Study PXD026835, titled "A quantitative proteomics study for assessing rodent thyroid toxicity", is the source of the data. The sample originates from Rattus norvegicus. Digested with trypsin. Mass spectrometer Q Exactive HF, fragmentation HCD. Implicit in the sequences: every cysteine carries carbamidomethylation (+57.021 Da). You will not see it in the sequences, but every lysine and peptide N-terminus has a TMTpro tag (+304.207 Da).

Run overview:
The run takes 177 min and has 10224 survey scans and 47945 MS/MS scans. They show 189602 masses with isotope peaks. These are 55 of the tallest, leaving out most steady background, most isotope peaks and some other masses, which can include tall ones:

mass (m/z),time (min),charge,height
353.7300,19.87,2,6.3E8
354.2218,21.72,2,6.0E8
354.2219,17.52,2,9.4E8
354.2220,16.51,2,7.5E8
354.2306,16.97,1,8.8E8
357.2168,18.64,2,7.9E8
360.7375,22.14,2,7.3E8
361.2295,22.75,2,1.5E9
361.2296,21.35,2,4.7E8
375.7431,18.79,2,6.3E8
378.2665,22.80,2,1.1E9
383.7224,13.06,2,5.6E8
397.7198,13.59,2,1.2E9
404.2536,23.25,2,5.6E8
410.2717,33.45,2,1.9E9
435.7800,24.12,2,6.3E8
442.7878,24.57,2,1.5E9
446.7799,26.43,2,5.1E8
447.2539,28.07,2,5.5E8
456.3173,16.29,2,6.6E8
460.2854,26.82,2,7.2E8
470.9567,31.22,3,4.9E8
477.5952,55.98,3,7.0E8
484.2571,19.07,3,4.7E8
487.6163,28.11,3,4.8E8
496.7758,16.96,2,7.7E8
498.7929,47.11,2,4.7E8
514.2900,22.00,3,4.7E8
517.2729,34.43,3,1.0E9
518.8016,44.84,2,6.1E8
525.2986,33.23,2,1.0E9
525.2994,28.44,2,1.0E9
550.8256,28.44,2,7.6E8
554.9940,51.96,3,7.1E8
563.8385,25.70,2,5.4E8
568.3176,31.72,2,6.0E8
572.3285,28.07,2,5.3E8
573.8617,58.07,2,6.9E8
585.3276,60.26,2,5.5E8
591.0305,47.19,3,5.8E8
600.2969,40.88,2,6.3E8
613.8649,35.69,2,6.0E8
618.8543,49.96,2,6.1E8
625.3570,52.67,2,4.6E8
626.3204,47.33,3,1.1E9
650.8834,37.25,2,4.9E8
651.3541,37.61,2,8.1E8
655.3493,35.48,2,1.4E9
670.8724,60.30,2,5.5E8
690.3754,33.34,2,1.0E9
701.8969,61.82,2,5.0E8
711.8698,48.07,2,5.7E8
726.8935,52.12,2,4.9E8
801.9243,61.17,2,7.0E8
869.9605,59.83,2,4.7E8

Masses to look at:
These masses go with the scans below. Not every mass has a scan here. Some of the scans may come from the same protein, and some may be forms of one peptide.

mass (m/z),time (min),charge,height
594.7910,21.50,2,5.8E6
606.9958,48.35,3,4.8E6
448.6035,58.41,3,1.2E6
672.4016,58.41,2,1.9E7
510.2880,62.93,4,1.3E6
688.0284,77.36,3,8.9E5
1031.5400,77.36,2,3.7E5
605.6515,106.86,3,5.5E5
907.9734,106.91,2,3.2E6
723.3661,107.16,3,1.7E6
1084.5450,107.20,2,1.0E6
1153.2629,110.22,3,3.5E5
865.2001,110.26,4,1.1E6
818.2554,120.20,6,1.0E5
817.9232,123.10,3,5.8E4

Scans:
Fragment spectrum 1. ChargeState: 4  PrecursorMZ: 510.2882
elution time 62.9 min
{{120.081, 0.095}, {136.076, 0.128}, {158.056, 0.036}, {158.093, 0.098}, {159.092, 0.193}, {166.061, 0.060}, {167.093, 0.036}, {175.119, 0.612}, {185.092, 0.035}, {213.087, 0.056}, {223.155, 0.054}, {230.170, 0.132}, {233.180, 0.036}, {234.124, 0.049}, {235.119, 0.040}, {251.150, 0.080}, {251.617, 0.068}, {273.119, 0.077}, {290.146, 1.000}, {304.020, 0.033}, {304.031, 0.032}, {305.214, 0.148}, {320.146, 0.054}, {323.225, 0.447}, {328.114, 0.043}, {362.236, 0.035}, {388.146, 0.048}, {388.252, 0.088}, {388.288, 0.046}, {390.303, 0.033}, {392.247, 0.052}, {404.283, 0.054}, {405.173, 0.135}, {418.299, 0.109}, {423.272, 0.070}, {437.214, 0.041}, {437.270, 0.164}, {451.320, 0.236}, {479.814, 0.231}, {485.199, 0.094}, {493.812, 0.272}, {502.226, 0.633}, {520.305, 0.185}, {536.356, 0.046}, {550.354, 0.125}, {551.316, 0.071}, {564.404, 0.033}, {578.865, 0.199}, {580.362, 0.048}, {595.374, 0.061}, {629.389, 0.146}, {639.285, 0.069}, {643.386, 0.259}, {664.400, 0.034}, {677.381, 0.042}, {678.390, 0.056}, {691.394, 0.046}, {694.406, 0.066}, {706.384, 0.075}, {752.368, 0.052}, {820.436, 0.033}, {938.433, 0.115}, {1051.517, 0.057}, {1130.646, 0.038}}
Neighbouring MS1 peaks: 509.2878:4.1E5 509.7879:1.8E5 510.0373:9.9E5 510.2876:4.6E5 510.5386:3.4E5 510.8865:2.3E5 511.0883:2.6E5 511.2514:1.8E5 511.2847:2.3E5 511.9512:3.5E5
Best hit: no peptide assigned

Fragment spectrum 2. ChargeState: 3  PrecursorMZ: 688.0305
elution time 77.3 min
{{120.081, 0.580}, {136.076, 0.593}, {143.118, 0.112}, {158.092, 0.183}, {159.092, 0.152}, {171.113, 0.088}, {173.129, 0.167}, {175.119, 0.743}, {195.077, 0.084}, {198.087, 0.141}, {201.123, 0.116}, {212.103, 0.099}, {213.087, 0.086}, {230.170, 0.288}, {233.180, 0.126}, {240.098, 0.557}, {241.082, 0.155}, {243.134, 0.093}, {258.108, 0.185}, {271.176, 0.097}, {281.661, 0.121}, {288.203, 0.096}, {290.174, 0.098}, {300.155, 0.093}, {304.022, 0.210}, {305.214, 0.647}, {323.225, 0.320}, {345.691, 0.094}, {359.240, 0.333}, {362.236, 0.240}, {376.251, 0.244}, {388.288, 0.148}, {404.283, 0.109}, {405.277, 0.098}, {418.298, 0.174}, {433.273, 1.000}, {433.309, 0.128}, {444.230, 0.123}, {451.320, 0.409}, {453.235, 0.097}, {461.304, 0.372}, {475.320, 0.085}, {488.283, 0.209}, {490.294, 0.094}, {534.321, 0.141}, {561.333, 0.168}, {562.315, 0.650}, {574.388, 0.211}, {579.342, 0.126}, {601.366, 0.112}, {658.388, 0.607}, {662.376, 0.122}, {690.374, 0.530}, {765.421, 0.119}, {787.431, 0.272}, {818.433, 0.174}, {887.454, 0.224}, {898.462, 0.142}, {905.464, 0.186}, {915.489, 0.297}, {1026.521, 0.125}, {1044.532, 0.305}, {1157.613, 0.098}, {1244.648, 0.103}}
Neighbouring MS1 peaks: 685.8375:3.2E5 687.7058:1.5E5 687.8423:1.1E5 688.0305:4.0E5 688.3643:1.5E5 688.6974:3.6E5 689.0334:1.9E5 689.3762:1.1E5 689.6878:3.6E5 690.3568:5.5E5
Best hit: QEQQSLEQEGLEALR (near certain)
Source protein: Secernin-2 (Scrn2, Q6AYR8)
Peaks accounted for:
{{120.081, 0.580} unknown, {136.076, 0.593} unknown, {143.118, 0.112} int GL-CO, {158.092, 0.183} y1-NH3, {159.092, 0.152} unknown, {171.113, 0.088} int GL, {173.129, 0.167} int SL-CO, {175.119, 0.743} y1, {195.077, 0.084} unknown, {198.087, 0.141} unknown, {201.123, 0.116} int SL, {212.103, 0.099} unknown, {213.087, 0.086} unknown, {230.170, 0.288} unknown, {233.180, 0.126} unknown, {240.098, 0.557} int EQ-H2O, {241.082, 0.155} unknown, {243.134, 0.093} int LE, {258.108, 0.185} int EQ, {271.176, 0.097} y2-NH3, {281.661, 0.121} unknown, {288.203, 0.096} y2, {290.174, 0.098} unknown, {300.155, 0.093} int EGL, {304.022, 0.210} unknown, {305.214, 0.647} tag ion, {323.225, 0.320} unknown, {345.691, 0.094} unknown, {359.240, 0.333} y3, {362.236, 0.240} unknown, {376.251, 0.244} unknown, {388.288, 0.148} unknown, {404.283, 0.109} unknown, {405.277, 0.098} a1, {418.298, 0.174} unknown, {433.273, 1.000} b1, {433.309, 0.128} unknown, {444.230, 0.123} unknown, {451.320, 0.409} unknown, {453.235, 0.097} unknown, {461.304, 0.372} unknown, {475.320, 0.085} unknown, {488.283, 0.209} y4, {490.294, 0.094} unknown, {534.321, 0.141} a2, {561.333, 0.168} unknown, {562.315, 0.650} b2, {574.388, 0.211} unknown, {579.342, 0.126} unknown, {601.366, 0.112} y5, {658.388, 0.607} y6, {662.376, 0.122} a3, {690.374, 0.530} b3, {765.421, 0.119} unknown, {787.431, 0.272} y7, {818.433, 0.174} b4, {887.454, 0.224} b5-H2O, {898.462, 0.142} y8-NH3, {905.464, 0.186} b5, {915.489, 0.297} y8, {1026.521, 0.125} y9-H2O, {1044.532, 0.305} y9, {1157.613, 0.098} y10, {1244.648, 0.103} y11}

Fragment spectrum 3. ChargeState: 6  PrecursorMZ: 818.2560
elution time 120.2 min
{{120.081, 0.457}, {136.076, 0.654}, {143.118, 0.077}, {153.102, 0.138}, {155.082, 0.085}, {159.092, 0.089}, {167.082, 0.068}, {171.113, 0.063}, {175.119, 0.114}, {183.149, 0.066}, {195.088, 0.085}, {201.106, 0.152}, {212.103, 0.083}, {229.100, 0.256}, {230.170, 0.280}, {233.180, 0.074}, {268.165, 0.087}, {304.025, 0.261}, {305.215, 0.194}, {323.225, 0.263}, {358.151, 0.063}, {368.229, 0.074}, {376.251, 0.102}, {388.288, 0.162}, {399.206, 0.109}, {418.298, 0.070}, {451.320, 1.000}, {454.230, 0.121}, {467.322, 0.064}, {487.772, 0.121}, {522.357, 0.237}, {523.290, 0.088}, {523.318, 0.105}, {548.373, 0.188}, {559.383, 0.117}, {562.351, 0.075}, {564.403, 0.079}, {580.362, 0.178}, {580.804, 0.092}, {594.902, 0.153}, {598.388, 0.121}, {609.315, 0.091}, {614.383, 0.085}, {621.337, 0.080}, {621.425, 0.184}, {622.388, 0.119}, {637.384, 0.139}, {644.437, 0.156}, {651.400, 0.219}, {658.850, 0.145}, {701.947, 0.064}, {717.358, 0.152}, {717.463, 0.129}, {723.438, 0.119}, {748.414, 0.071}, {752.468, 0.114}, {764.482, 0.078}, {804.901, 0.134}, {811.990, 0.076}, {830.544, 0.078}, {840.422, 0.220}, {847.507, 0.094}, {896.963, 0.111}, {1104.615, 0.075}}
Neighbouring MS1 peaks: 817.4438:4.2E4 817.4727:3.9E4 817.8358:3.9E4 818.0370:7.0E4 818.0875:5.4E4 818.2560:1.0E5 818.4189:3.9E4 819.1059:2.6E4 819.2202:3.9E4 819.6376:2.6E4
Best hit: AFVTHGGAN(deam)GVYEAIYHGIPMIGIPMFGEQHDNIAHMVAK isolated at M+2 (very likely)
Source protein: UDP-glucuronosyltransferase 2B37 (Ugt2b37, P19488)
Peaks accounted for:
{{120.081, 0.457} imm(F), {136.076, 0.654} imm(Y), {143.118, 0.077} int GI-CO, {153.102, 0.138} unknown, {155.082, 0.085} unknown, {159.092, 0.089} unknown, {167.082, 0.068} unknown, {171.113, 0.063} int GI, {175.119, 0.114} unknown, {183.149, 0.066} unknown, {195.088, 0.085} int HG, {201.106, 0.152} int PM-CO, {212.103, 0.083} unknown, {229.100, 0.256} int PM, {230.170, 0.280} unknown, {233.180, 0.074} unknown, {268.165, 0.087} int GIP, {304.025, 0.261} unknown, {305.215, 0.194} tag ion, {323.225, 0.263} unknown, {358.151, 0.063} int YHG, {368.229, 0.074} unknown, {376.251, 0.102} b1, {388.288, 0.162} unknown, {399.206, 0.109} int GIPM, {418.298, 0.070} unknown, {451.320, 1.000} y1, {454.230, 0.121} unknown, {467.322, 0.064} unknown, {487.772, 0.121} b7 2+, {522.357, 0.237} y2, {523.290, 0.088} b8 2+, {523.318, 0.105} b2, {548.373, 0.188} unknown, {559.383, 0.117} unknown, {562.351, 0.075} unknown, {564.403, 0.079} unknown, {580.362, 0.178} unknown, {580.804, 0.092} b9 2+, {594.902, 0.153} unknown, {598.388, 0.121} unknown, {609.315, 0.091} b10 2+, {614.383, 0.085} unknown, {621.337, 0.080} unknown, {621.425, 0.184} y3, {622.388, 0.119} b3, {637.384, 0.139} unknown, {644.437, 0.156} unknown, {651.400, 0.219} unknown, {658.850, 0.145} b11 2+, {701.947, 0.064} unknown, {717.358, 0.152} b18 3+, {717.463, 0.129} unknown, {723.438, 0.119} b4, {748.414, 0.071} unknown, {752.468, 0.114} y4, {764.482, 0.078} unknown, {804.901, 0.134} b13 2+, {811.990, 0.076} unknown, {830.544, 0.078} unknown, {840.422, 0.220} b14 2+, {847.507, 0.094} unknown, {896.963, 0.111} b15 2+, {1104.615, 0.075} unknown}

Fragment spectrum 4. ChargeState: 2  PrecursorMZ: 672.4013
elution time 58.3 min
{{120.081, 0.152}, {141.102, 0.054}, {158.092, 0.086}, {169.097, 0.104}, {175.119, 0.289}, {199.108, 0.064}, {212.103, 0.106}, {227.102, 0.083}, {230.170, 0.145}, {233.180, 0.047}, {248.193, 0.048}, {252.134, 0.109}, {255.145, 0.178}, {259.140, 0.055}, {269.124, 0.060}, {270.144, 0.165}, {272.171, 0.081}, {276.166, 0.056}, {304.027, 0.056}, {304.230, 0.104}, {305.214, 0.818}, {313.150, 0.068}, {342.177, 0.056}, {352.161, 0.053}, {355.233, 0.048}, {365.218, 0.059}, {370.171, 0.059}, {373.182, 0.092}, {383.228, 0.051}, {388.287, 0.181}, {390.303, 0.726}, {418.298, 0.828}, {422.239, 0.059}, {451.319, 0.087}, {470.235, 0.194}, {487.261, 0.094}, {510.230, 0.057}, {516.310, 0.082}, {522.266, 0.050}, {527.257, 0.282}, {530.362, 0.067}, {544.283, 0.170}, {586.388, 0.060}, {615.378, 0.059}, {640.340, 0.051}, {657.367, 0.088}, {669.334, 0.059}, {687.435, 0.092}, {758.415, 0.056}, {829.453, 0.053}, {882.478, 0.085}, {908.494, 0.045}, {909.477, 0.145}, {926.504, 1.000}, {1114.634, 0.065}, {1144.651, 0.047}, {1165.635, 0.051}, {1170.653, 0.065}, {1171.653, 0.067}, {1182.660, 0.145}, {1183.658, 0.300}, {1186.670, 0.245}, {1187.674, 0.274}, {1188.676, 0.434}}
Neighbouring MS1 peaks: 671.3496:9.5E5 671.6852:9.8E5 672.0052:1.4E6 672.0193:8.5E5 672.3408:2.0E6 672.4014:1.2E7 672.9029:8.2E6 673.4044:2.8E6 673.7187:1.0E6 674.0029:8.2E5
Best hit: IPATLGPNTR (near certain)
Source protein: UDP-glucuronosyltransferase 2B37 (Ugt2b37, P19488)
Peaks accounted for:
{{120.081, 0.152} unknown, {141.102, 0.054} int PA-CO, {158.092, 0.086} y1-NH3, {169.097, 0.104} int PA, {175.119, 0.289} y1, {199.108, 0.064} unknown, {212.103, 0.106} int PN, {227.102, 0.083} unknown, {230.170, 0.145} unknown, {233.180, 0.047} unknown, {248.193, 0.048} unknown, {252.134, 0.109} int PAT-H2O, {255.145, 0.178} unknown, {259.140, 0.055} y2-NH3, {269.124, 0.060} int GPN, {270.144, 0.165} int PAT, {272.171, 0.081} unknown, {276.166, 0.056} y2, {304.027, 0.056} unknown, {304.230, 0.104} unknown, {305.214, 0.818} tag ion, {313.150, 0.068} int PNT, {342.177, 0.056} unknown, {352.161, 0.053} unknown, {355.233, 0.048} unknown, {365.218, 0.059} unknown, {370.171, 0.059} int GPNT, {373.182, 0.092} y3-NH3, {383.228, 0.051} int PATL, {388.287, 0.181} unknown, {390.303, 0.726} a1, {418.298, 0.828} b1, {422.239, 0.059} unknown, {451.319, 0.087} unknown, {470.235, 0.194} y4-NH3, {487.261, 0.094} y4, {510.230, 0.057} unknown, {516.310, 0.082} unknown, {522.266, 0.050} unknown, {527.257, 0.282} y5-NH3, {530.362, 0.067} unknown, {544.283, 0.170} y5, {586.388, 0.060} b3, {615.378, 0.059} unknown, {640.340, 0.051} y6-NH3, {657.367, 0.088} y6, {669.334, 0.059} unknown, {687.435, 0.092} b4, {758.415, 0.056} y7, {829.453, 0.053} y8, {882.478, 0.085} unknown, {908.494, 0.045} y9-H2O, {909.477, 0.145} y9-NH3, {926.504, 1.000} y9, {1114.634, 0.065} unknown, {1144.651, 0.047} unknown, {1165.635, 0.051} unknown, {1170.653, 0.065} unknown, {1171.653, 0.067} unknown, {1182.660, 0.145} unknown, {1183.658, 0.300} unknown, {1186.670, 0.245} unknown, {1187.674, 0.274} unknown, {1188.676, 0.434} unknown}

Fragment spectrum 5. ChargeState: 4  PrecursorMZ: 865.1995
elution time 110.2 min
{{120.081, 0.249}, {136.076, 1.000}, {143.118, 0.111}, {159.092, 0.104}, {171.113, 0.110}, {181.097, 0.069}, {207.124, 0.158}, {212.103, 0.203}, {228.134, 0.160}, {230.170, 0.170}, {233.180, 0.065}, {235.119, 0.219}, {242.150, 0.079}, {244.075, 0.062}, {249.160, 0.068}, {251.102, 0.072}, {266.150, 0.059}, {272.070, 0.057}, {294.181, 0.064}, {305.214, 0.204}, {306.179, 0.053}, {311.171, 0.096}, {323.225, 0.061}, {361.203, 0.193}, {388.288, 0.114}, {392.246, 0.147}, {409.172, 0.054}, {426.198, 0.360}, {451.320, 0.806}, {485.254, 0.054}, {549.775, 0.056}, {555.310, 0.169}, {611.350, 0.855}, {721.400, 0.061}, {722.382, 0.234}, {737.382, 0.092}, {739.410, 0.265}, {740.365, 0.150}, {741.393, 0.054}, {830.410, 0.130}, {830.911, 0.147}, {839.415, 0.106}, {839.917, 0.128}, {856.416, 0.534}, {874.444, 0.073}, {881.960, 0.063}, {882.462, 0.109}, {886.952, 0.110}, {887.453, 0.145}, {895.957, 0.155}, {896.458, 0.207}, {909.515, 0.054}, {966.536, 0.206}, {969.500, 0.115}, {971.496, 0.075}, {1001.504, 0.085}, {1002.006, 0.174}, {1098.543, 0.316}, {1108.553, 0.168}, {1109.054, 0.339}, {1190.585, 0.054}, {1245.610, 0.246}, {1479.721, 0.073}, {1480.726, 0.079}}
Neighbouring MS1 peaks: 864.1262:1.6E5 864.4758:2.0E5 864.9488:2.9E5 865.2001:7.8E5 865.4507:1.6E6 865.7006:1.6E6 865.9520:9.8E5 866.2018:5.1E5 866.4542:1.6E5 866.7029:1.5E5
Best hit: SYWDLEFPHPTLPNVDYIGGLQCK (near certain)
Source protein: UDP-glucuronosyltransferase 2B37 (Ugt2b37, P19488)
Peaks accounted for:
{{120.081, 0.249} imm(F), {136.076, 1.000} imm(Y), {143.118, 0.111} int IG-CO, {159.092, 0.104} imm(W), {171.113, 0.110} int IG, {181.097, 0.069} unknown, {207.124, 0.158} int PH-CO, {212.103, 0.203} int PN, {228.134, 0.160} int IGG, {230.170, 0.170} unknown, {233.180, 0.065} unknown, {235.119, 0.219} int PH, {242.150, 0.079} int LQ, {244.075, 0.062} unknown, {249.160, 0.068} unknown, {251.102, 0.072} unknown, {266.150, 0.059} unknown, {272.070, 0.057} unknown, {294.181, 0.064} unknown, {305.214, 0.204} tag ion, {306.179, 0.053} y2 2+, {311.171, 0.096} int PNV, {323.225, 0.061} unknown, {361.203, 0.193} unknown, {388.288, 0.114} unknown, {392.246, 0.147} b1, {409.172, 0.054} unknown, {426.198, 0.360} int PNVD, {451.320, 0.806} y1, {485.254, 0.054} unknown, {549.775, 0.056} unknown, {555.310, 0.169} b2, {611.350, 0.855} y2, {721.400, 0.061} y3-H2O, {722.382, 0.234} y3-NH3, {737.382, 0.092} unknown, {739.410, 0.265} y3, {740.365, 0.150} b9 2+, {741.393, 0.054} b3, {830.410, 0.130} b11-H2O 2+, {830.911, 0.147} b11-H2O 2+ isotope, {839.415, 0.106} b11 2+, {839.917, 0.128} b11 2+ isotope, {856.416, 0.534} b4, {874.444, 0.073} unknown, {881.960, 0.063} unknown, {882.462, 0.109} y13-NH3 2+, {886.952, 0.110} b12-H2O 2+, {887.453, 0.145} b12-H2O 2+ isotope, {895.957, 0.155} b12 2+, {896.458, 0.207} b12 2+ isotope, {909.515, 0.054} y5, {966.536, 0.206} y6, {969.500, 0.115} b5, {971.496, 0.075} unknown, {1001.504, 0.085} b14 2+, {1002.006, 0.174} b14 2+ isotope, {1098.543, 0.316} b6, {1108.553, 0.168} b16 2+, {1109.054, 0.339} b16 2+ isotope, {1190.585, 0.054} unknown, {1245.610, 0.246} b7, {1479.721, 0.073} b9, {1480.726, 0.079} b9 isotope}

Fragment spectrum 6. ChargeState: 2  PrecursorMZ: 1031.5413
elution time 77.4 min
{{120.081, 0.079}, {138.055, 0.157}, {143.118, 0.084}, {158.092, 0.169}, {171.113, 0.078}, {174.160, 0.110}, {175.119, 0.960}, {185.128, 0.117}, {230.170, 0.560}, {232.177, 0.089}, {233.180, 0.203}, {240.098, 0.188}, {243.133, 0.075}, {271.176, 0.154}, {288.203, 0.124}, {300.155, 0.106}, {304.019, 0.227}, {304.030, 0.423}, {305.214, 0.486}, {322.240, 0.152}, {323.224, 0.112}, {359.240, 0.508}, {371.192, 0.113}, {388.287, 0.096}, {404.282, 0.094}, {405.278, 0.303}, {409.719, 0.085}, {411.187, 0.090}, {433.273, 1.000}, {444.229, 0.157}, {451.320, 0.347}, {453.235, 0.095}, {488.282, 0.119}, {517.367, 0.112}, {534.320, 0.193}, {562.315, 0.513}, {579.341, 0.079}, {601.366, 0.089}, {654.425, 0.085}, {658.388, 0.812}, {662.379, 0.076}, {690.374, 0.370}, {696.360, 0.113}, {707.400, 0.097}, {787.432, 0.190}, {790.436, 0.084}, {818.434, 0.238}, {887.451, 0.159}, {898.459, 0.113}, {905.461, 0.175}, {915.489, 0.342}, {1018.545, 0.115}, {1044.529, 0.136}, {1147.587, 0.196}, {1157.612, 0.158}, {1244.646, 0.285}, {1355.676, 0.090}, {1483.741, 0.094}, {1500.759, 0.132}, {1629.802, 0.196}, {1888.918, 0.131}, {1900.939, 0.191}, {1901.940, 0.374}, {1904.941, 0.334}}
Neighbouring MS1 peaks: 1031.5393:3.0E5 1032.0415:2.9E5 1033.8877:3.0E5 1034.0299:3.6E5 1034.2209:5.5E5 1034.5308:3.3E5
The same neutral mass as scan 2, in a different charge state and at about the same time. The peaks in common include that scan's y4, y5, y6, y7, y8, y9, y10 and y11.
Best hit: QEQQSLEQEGLEALR (near certain)
Source protein: Secernin-2 (Scrn2, Q6AYR8)
Peaks accounted for:
{{120.081, 0.079} unknown, {138.055, 0.157} unknown, {143.118, 0.084} int GL-CO, {158.092, 0.169} y1-NH3, {171.113, 0.078} int GL, {174.160, 0.110} unknown, {175.119, 0.960} y1, {185.128, 0.117} int AL, {230.170, 0.560} unknown, {232.177, 0.089} unknown, {233.180, 0.203} unknown, {240.098, 0.188} unknown, {243.133, 0.075} int LE, {271.176, 0.154} y2-NH3, {288.203, 0.124} y2, {300.155, 0.106} int EGL, {304.019, 0.227} unknown, {304.030, 0.423} unknown, {305.214, 0.486} tag ion, {322.240, 0.152} unknown, {323.224, 0.112} unknown, {359.240, 0.508} y3, {371.192, 0.113} int LEQ, {388.287, 0.096} unknown, {404.282, 0.094} unknown, {405.278, 0.303} a1, {409.719, 0.085} unknown, {411.187, 0.090} unknown, {433.273, 1.000} b1, {444.229, 0.157} unknown, {451.320, 0.347} unknown, {453.235, 0.095} unknown, {488.282, 0.119} y4, {517.367, 0.112} unknown, {534.320, 0.193} a2, {562.315, 0.513} b2, {579.341, 0.079} unknown, {601.366, 0.089} y5, {654.425, 0.085} unknown, {658.388, 0.812} y6, {662.379, 0.076} a3, {690.374, 0.370} b3, {696.360, 0.113} unknown, {707.400, 0.097} unknown, {787.432, 0.190} y7, {790.436, 0.084} a4, {818.434, 0.238} b4, {887.451, 0.159} b5-H2O, {898.459, 0.113} y8-NH3, {905.461, 0.175} b5, {915.489, 0.342} y8, {1018.545, 0.115} b6, {1044.529, 0.136} y9, {1147.587, 0.196} b7, {1157.612, 0.158} y10, {1244.646, 0.285} y11, {1355.676, 0.090} y12-NH3, {1483.741, 0.094} y13-NH3, {1500.759, 0.132} y13, {1629.802, 0.196} y14, {1888.918, 0.131} unknown, {1900.939, 0.191} unknown, {1901.940, 0.374} unknown, {1904.941, 0.334} unknown}

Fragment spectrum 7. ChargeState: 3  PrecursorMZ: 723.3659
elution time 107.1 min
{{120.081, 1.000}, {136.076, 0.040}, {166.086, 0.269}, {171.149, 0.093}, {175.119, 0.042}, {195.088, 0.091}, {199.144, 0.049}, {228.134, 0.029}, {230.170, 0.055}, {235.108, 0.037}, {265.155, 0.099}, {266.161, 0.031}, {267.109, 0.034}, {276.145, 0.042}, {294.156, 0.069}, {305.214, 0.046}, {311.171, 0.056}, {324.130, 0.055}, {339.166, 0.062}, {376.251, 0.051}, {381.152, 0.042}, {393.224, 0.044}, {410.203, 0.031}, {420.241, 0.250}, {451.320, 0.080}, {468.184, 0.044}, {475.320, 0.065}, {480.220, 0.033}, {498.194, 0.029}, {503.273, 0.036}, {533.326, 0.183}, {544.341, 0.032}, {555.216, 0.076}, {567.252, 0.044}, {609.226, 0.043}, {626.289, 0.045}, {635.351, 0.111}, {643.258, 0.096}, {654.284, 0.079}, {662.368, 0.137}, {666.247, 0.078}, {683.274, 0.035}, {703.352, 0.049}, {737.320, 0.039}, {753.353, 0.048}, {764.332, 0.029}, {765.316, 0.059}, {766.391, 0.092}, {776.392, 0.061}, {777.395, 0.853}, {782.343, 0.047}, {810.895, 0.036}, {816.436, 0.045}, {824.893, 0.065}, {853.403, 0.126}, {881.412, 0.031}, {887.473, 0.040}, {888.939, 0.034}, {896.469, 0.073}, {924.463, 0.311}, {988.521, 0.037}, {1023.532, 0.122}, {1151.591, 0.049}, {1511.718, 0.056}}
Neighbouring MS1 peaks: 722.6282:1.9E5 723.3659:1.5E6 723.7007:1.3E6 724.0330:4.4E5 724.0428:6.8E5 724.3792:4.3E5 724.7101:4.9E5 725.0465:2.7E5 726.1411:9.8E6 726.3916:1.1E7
Best hit: DIEDFVQSSGEHGVVVF (near certain)
Source protein: UDP-glucuronosyltransferase 2B37 (Ugt2b37, P19488) (or a close relative)
Peaks accounted for:
{{120.081, 1.000} imm(F), {136.076, 0.040} unknown, {166.086, 0.269} y1, {171.149, 0.093} int VV-CO, {175.119, 0.042} unknown, {195.088, 0.091} int HG, {199.144, 0.049} int VV, {228.134, 0.029} int VQ, {230.170, 0.055} unknown, {235.108, 0.037} unknown, {265.155, 0.099} y2, {266.161, 0.031} unknown, {267.109, 0.034} int EH, {276.145, 0.042} unknown, {294.156, 0.069} int HGV, {305.214, 0.046} tag ion, {311.171, 0.056} unknown, {324.130, 0.055} int GEH, {339.166, 0.062} unknown, {376.251, 0.051} unknown, {381.152, 0.042} int GEHG, {393.224, 0.044} int HGVV, {410.203, 0.031} unknown, {420.241, 0.250} b1, {451.320, 0.080} unknown, {468.184, 0.044} unknown, {475.320, 0.065} unknown, {480.220, 0.033} unknown, {498.194, 0.029} unknown, {503.273, 0.036} unknown, {533.326, 0.183} b2, {544.341, 0.032} unknown, {555.216, 0.076} unknown, {567.252, 0.044} unknown, {609.226, 0.043} unknown, {626.289, 0.045} unknown, {635.351, 0.111} unknown, {643.258, 0.096} unknown, {654.284, 0.079} unknown, {662.368, 0.137} b3, {666.247, 0.078} unknown, {683.274, 0.035} unknown, {703.352, 0.049} unknown, {737.320, 0.039} unknown, {753.353, 0.048} unknown, {764.332, 0.029} unknown, {765.316, 0.059} unknown, {766.391, 0.092} unknown, {776.392, 0.061} unknown, {777.395, 0.853} b4, {782.343, 0.047} unknown, {810.895, 0.036} unknown, {816.436, 0.045} unknown, {824.893, 0.065} b12 2+, {853.403, 0.126} b13 2+, {881.412, 0.031} unknown, {887.473, 0.040} unknown, {888.939, 0.034} unknown, {896.469, 0.073} a5, {924.463, 0.311} b5, {988.521, 0.037} unknown, {1023.532, 0.122} b6, {1151.591, 0.049} b7, {1511.718, 0.056} b11}

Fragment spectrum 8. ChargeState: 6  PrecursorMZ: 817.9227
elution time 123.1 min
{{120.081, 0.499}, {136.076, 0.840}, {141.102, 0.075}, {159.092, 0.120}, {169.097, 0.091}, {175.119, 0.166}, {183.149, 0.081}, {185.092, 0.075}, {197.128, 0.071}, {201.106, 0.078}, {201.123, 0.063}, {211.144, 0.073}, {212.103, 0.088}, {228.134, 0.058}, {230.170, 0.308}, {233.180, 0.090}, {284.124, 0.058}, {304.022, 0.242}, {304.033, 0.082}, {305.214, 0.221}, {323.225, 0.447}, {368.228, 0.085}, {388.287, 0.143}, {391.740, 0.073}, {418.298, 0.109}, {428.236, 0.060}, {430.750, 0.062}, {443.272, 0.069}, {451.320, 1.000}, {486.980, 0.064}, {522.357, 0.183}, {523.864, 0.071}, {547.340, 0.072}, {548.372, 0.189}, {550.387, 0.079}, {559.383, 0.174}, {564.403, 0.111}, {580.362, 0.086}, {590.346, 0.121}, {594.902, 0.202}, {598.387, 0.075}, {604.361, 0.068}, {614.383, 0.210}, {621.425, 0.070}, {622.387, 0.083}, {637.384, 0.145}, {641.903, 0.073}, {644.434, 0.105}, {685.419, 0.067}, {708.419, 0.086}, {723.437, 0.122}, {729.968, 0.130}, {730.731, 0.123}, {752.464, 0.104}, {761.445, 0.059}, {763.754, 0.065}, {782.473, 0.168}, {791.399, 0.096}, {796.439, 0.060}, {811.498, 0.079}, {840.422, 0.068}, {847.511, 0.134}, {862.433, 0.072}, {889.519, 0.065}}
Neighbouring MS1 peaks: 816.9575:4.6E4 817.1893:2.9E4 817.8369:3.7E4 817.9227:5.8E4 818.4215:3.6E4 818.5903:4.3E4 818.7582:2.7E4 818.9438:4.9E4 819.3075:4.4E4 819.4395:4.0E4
Best hit: AFVTHGGAN(deam)GVYEAIYHGIPMIGIPMFGEQHDNIAHMVAK (long shot); AFVTHGGANGVYEAIYHGIPMIGIPMFGEQHDNIAHMVAK isolated at M+1 (long shot)
Deamidation and a 13C precursor both add about 1 Da.
Source protein: UDP-glucuronosyltransferase 2B37 (Ugt2b37, P19488), if the peptide is right
Peaks accounted for (first sequence):
{{120.081, 0.499} imm(F), {136.076, 0.840} imm(Y), {141.102, 0.075} unknown, {159.092, 0.120} unknown, {169.097, 0.091} unknown, {175.119, 0.166} unknown, {183.149, 0.081} unknown, {185.092, 0.075} unknown, {197.128, 0.071} unknown, {201.106, 0.078} unknown, {201.123, 0.063} unknown, {211.144, 0.073} unknown, {212.103, 0.088} unknown, {228.134, 0.058} unknown, {230.170, 0.308} unknown, {233.180, 0.090} unknown, {284.124, 0.058} unknown, {304.022, 0.242} unknown, {304.033, 0.082} unknown, {305.214, 0.221} tag ion, {323.225, 0.447} unknown, {368.228, 0.085} unknown, {388.287, 0.143} unknown, {391.740, 0.073} unknown, {418.298, 0.109} unknown, {428.236, 0.060} unknown, {430.750, 0.062} b5 2+, {443.272, 0.069} unknown, {451.320, 1.000} y1, {486.980, 0.064} unknown, {522.357, 0.183} y2, {523.864, 0.071} unknown, {547.340, 0.072} unknown, {548.372, 0.189} unknown, {550.387, 0.079} unknown, {559.383, 0.174} unknown, {564.403, 0.111} unknown, {580.362, 0.086} unknown, {590.346, 0.121} unknown, {594.902, 0.202} unknown, {598.387, 0.075} unknown, {604.361, 0.068} unknown, {614.383, 0.210} unknown, {621.425, 0.070} y3, {622.387, 0.083} b3, {637.384, 0.145} unknown, {641.903, 0.073} unknown, {644.434, 0.105} unknown, {685.419, 0.067} unknown, {708.419, 0.086} unknown, {723.437, 0.122} b4, {729.968, 0.130} unknown, {730.731, 0.123} unknown, {752.464, 0.104} y4, {761.445, 0.059} unknown, {763.754, 0.065} unknown, {782.473, 0.168} unknown, {791.399, 0.096} unknown, {796.439, 0.060} unknown, {811.498, 0.079} unknown, {840.422, 0.068} b14 2+, {847.511, 0.134} unknown, {862.433, 0.072} unknown, {889.519, 0.065} y5}

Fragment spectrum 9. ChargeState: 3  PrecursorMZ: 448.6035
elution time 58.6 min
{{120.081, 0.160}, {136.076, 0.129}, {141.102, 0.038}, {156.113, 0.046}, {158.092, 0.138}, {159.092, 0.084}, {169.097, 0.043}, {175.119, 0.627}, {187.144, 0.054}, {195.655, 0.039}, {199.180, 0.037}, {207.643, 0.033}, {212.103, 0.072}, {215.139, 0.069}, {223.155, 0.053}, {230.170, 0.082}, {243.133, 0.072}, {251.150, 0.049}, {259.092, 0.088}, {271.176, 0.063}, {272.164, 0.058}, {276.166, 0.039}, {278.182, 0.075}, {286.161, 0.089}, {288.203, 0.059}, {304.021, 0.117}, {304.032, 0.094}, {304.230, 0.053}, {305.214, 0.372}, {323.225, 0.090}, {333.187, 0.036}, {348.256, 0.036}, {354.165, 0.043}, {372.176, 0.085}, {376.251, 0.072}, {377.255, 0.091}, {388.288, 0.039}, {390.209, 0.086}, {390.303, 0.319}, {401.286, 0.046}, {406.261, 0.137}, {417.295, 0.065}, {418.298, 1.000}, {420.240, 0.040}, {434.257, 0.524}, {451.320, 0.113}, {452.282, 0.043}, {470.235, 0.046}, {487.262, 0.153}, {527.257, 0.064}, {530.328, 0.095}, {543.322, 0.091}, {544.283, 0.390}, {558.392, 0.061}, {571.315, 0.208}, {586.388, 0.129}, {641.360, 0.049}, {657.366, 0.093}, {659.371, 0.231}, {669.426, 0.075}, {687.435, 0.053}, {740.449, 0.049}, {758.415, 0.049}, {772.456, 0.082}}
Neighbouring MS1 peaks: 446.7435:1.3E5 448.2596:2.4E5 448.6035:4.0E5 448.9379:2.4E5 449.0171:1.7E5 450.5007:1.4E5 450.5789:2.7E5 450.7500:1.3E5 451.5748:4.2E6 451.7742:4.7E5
The same neutral mass as scan 4, at another charge and at about the same time. Recurring here: scan 4's b3, b4, y1, y2, y4, y5, y6 and y7.
Best hit: IPATLGPNTR (near certain)
Source protein: UDP-glucuronosyltransferase 2B37 (Ugt2b37, P19488)
Peaks accounted for:
{{120.081, 0.160} unknown, {136.076, 0.129} unknown, {141.102, 0.038} int PA-CO, {156.113, 0.046} unknown, {158.092, 0.138} y1-NH3, {159.092, 0.084} unknown, {169.097, 0.043} int PA, {175.119, 0.627} y1, {187.144, 0.054} int TL-CO, {195.655, 0.039} unknown, {199.180, 0.037} unknown, {207.643, 0.033} unknown, {212.103, 0.072} int PN, {215.139, 0.069} int TL, {223.155, 0.053} unknown, {230.170, 0.082} unknown, {243.133, 0.072} unknown, {251.150, 0.049} unknown, {259.092, 0.088} unknown, {271.176, 0.063} unknown, {272.164, 0.058} unknown, {276.166, 0.039} y2, {278.182, 0.075} unknown, {286.161, 0.089} unknown, {288.203, 0.059} unknown, {304.021, 0.117} unknown, {304.032, 0.094} unknown, {304.230, 0.053} unknown, {305.214, 0.372} tag ion, {323.225, 0.090} unknown, {333.187, 0.036} unknown, {348.256, 0.036} unknown, {354.165, 0.043} unknown, {372.176, 0.085} unknown, {376.251, 0.072} unknown, {377.255, 0.091} unknown, {388.288, 0.039} unknown, {390.209, 0.086} y3, {390.303, 0.319} a1, {401.286, 0.046} unknown, {406.261, 0.137} unknown, {417.295, 0.065} unknown, {418.298, 1.000} b1, {420.240, 0.040} unknown, {434.257, 0.524} unknown, {451.320, 0.113} unknown, {452.282, 0.043} unknown, {470.235, 0.046} y4-NH3, {487.262, 0.153} y4, {527.257, 0.064} y5-NH3, {530.328, 0.095} unknown, {543.322, 0.091} unknown, {544.283, 0.390} y5, {558.392, 0.061} a3, {571.315, 0.208} unknown, {586.388, 0.129} b3, {641.360, 0.049} unknown, {657.366, 0.093} y6, {659.371, 0.231} unknown, {669.426, 0.075} b4-H2O, {687.435, 0.053} b4, {740.449, 0.049} unknown, {758.415, 0.049} y7, {772.456, 0.082} unknown}
Likely also present: EHIEELLR, charge 3, m/z 448.26; its peaks: 288.203 (y2), 401.286 (y3), 530.328 (y4), 571.315 (b2), 659.371 (y5), 772.456 (y6)

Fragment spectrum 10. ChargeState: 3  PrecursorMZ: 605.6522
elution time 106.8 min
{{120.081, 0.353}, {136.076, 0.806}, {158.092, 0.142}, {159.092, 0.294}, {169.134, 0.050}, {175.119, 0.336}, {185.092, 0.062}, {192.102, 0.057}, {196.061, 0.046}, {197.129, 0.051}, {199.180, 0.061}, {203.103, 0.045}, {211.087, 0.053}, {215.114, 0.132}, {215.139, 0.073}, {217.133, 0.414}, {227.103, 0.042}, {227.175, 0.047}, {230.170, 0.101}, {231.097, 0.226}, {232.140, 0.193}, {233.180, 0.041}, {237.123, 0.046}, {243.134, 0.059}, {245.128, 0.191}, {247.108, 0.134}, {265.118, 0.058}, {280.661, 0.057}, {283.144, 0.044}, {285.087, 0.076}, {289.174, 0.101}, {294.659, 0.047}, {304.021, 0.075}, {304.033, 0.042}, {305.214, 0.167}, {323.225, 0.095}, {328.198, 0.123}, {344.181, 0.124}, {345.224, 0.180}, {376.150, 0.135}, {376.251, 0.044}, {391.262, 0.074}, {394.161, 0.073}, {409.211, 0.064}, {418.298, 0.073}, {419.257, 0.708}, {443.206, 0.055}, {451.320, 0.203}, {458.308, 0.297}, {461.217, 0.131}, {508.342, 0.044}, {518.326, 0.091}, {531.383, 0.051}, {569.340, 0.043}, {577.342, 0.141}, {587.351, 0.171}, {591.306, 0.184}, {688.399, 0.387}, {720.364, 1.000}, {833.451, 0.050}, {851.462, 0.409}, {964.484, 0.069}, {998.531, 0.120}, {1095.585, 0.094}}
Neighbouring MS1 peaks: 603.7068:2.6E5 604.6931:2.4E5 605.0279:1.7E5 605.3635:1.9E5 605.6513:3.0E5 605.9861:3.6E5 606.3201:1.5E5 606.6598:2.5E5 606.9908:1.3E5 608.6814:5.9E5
Best hit: NWDPFYTEILGR (near certain)
Source protein: UDP-glucuronosyltransferase 2B37 (Ugt2b37, P19488)
Peaks accounted for:
{{120.081, 0.353} imm(F), {136.076, 0.806} imm(Y), {158.092, 0.142} y1-NH3, {159.092, 0.294} imm(W), {169.134, 0.050} unknown, {175.119, 0.336} y1, {185.092, 0.062} unknown, {192.102, 0.057} unknown, {196.061, 0.046} unknown, {197.129, 0.051} unknown, {199.180, 0.061} int IL-CO, {203.103, 0.045} int TE-CO, {211.087, 0.053} unknown, {215.114, 0.132} y2-NH3, {215.139, 0.073} int EI-CO, {217.133, 0.414} int PF-CO, {227.103, 0.042} unknown, {227.175, 0.047} int IL, {230.170, 0.101} unknown, {231.097, 0.226} int TE, {232.140, 0.193} y2, {233.180, 0.041} unknown, {237.123, 0.046} int YT-CO, {243.134, 0.059} int EI, {245.128, 0.191} int PF, {247.108, 0.134} int YT-H2O, {265.118, 0.058} int YT, {280.661, 0.057} unknown, {283.144, 0.044} unknown, {285.087, 0.076} unknown, {289.174, 0.101} unknown, {294.659, 0.047} unknown, {304.021, 0.075} unknown, {304.033, 0.042} unknown, {305.214, 0.167} tag ion, {323.225, 0.095} unknown, {328.198, 0.123} y3-NH3, {344.181, 0.124} int TEI, {345.224, 0.180} y3, {376.150, 0.135} int YTE-H2O, {376.251, 0.044} unknown, {391.262, 0.074} a1, {394.161, 0.073} int YTE, {409.211, 0.064} unknown, {418.298, 0.073} unknown, {419.257, 0.708} b1, {443.206, 0.055} unknown, {451.320, 0.203} unknown, {458.308, 0.297} y4, {461.217, 0.131} unknown, {508.342, 0.044} unknown, {518.326, 0.091} unknown, {531.383, 0.051} unknown, {569.340, 0.043} y5-H2O, {577.342, 0.141} a2, {587.351, 0.171} y5, {591.306, 0.184} unknown, {688.399, 0.387} y6, {720.364, 1.000} b3, {833.451, 0.050} y7-H2O, {851.462, 0.409} y7, {964.484, 0.069} b5, {998.531, 0.120} y8, {1095.585, 0.094} y9}

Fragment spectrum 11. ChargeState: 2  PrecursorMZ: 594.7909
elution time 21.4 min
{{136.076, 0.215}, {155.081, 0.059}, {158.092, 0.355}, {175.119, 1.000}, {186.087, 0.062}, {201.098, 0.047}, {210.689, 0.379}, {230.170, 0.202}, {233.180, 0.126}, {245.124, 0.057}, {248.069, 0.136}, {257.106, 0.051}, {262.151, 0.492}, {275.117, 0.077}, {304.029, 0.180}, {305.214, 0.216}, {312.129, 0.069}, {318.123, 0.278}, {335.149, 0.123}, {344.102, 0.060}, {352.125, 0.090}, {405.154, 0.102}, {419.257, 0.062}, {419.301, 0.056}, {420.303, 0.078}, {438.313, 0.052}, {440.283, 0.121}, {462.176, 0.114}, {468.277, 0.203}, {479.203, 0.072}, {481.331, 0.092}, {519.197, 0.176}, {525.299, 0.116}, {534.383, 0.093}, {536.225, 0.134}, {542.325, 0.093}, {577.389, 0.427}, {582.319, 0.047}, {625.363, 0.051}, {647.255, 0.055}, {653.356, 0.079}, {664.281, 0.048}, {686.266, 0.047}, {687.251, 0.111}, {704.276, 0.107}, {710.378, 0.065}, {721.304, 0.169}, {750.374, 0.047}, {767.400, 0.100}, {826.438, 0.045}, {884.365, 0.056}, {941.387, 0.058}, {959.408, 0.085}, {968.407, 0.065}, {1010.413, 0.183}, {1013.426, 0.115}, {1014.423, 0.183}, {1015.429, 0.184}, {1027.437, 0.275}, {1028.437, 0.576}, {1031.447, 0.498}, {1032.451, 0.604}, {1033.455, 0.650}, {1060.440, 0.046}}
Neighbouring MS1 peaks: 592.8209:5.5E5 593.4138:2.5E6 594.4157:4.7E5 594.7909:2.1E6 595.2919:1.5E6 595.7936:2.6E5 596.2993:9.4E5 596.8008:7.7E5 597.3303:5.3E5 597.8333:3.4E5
Best hit: YGQGGSCR (near certain)
Source protein: Secernin-2 (Scrn2, Q6AYR8)
Peaks accounted for:
{{136.076, 0.215} imm(Y), {155.081, 0.059} unknown, {158.092, 0.355} y1-NH3, {175.119, 1.000} y1, {186.087, 0.062} unknown, {201.098, 0.047} unknown, {210.689, 0.379} unknown, {230.170, 0.202} unknown, {233.180, 0.126} unknown, {245.124, 0.057} unknown, {248.069, 0.136} unknown, {257.106, 0.051} unknown, {262.151, 0.492} unknown, {275.117, 0.077} unknown, {304.029, 0.180} unknown, {305.214, 0.216} tag ion, {312.129, 0.069} unknown, {318.123, 0.278} y2-NH3, {335.149, 0.123} y2, {344.102, 0.060} unknown, {352.125, 0.090} unknown, {405.154, 0.102} y3-NH3, {419.257, 0.062} unknown, {419.301, 0.056} unknown, {420.303, 0.078} unknown, {438.313, 0.052} unknown, {440.283, 0.121} a1, {462.176, 0.114} y4-NH3, {468.277, 0.203} b1, {479.203, 0.072} y4, {481.331, 0.092} unknown, {519.197, 0.176} y5-NH3, {525.299, 0.116} b2, {534.383, 0.093} unknown, {536.225, 0.134} y5, {542.325, 0.093} unknown, {577.389, 0.427} unknown, {582.319, 0.047} unknown, {625.363, 0.051} a3, {647.255, 0.055} y6-NH3, {653.356, 0.079} b3, {664.281, 0.048} y6, {686.266, 0.047} unknown, {687.251, 0.111} unknown, {704.276, 0.107} y7-NH3, {710.378, 0.065} b4, {721.304, 0.169} y7, {750.374, 0.047} b5-NH3, {767.400, 0.100} b5, {826.438, 0.045} unknown, {884.365, 0.056} unknown, {941.387, 0.058} unknown, {959.408, 0.085} unknown, {968.407, 0.065} unknown, {1010.413, 0.183} unknown, {1013.426, 0.115} unknown, {1014.423, 0.183} unknown, {1015.429, 0.184} unknown, {1027.437, 0.275} unknown, {1028.437, 0.576} unknown, {1031.447, 0.498} unknown, {1032.451, 0.604} unknown, {1033.455, 0.650} unknown, {1060.440, 0.046} unknown}

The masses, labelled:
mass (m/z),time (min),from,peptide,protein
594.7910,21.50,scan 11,YGQGGSCR,Scrn2
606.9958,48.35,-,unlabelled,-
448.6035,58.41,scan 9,IPATLGPNTR,Ugt2b37
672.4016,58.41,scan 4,IPATLGPNTR,Ugt2b37
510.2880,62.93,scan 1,unlabelled,-
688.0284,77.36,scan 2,QEQQSLEQEGLEALR,Scrn2
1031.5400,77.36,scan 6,QEQQSLEQEGLEALR,Scrn2
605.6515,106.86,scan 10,NWDPFYTEILGR,Ugt2b37
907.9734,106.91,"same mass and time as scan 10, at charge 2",NWDPFYTEILGR,Ugt2b37
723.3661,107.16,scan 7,DIEDFVQSSGEHGVVVF,Ugt2b37 (or a close relative)
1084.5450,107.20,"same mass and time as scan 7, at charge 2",DIEDFVQSSGEHGVVVF,Ugt2b37 (or a close relative)
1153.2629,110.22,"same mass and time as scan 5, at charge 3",SYWDLEFPHPTLPNVDYIGGLQCK,Ugt2b37
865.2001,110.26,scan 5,SYWDLEFPHPTLPNVDYIGGLQCK,Ugt2b37
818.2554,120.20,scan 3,AFVTHGGAN(deam)GVYEAIYHGIPMIGIPMFGEQHDNIAHMVAK isolated at M+2,Ugt2b37
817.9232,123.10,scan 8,AFVTHGGAN(deam)GVYEAIYHGIPMIGIPMFGEQHDNIAHMVAK (only a guess),"Ugt2b37, if the peptide is right"

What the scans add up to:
- Scans 2, 6 and 11: 2 peptides of Secernin-2 (Scrn2, Q6AYR8). These scans cover residues 142-149 and 379-393 of its 423 residues.
- Scans 3, 4, 5, 7, 9 and 10: 5 peptides of UDP-glucuronosyltransferase 2B37 (Ugt2b37, P19488). These scans cover residues 232-243, 261-284, 292-308, 344-353 and 371-410 of its 530 residues. 1 of the peptides could also come from a close relative. Scan 8 may belong here too.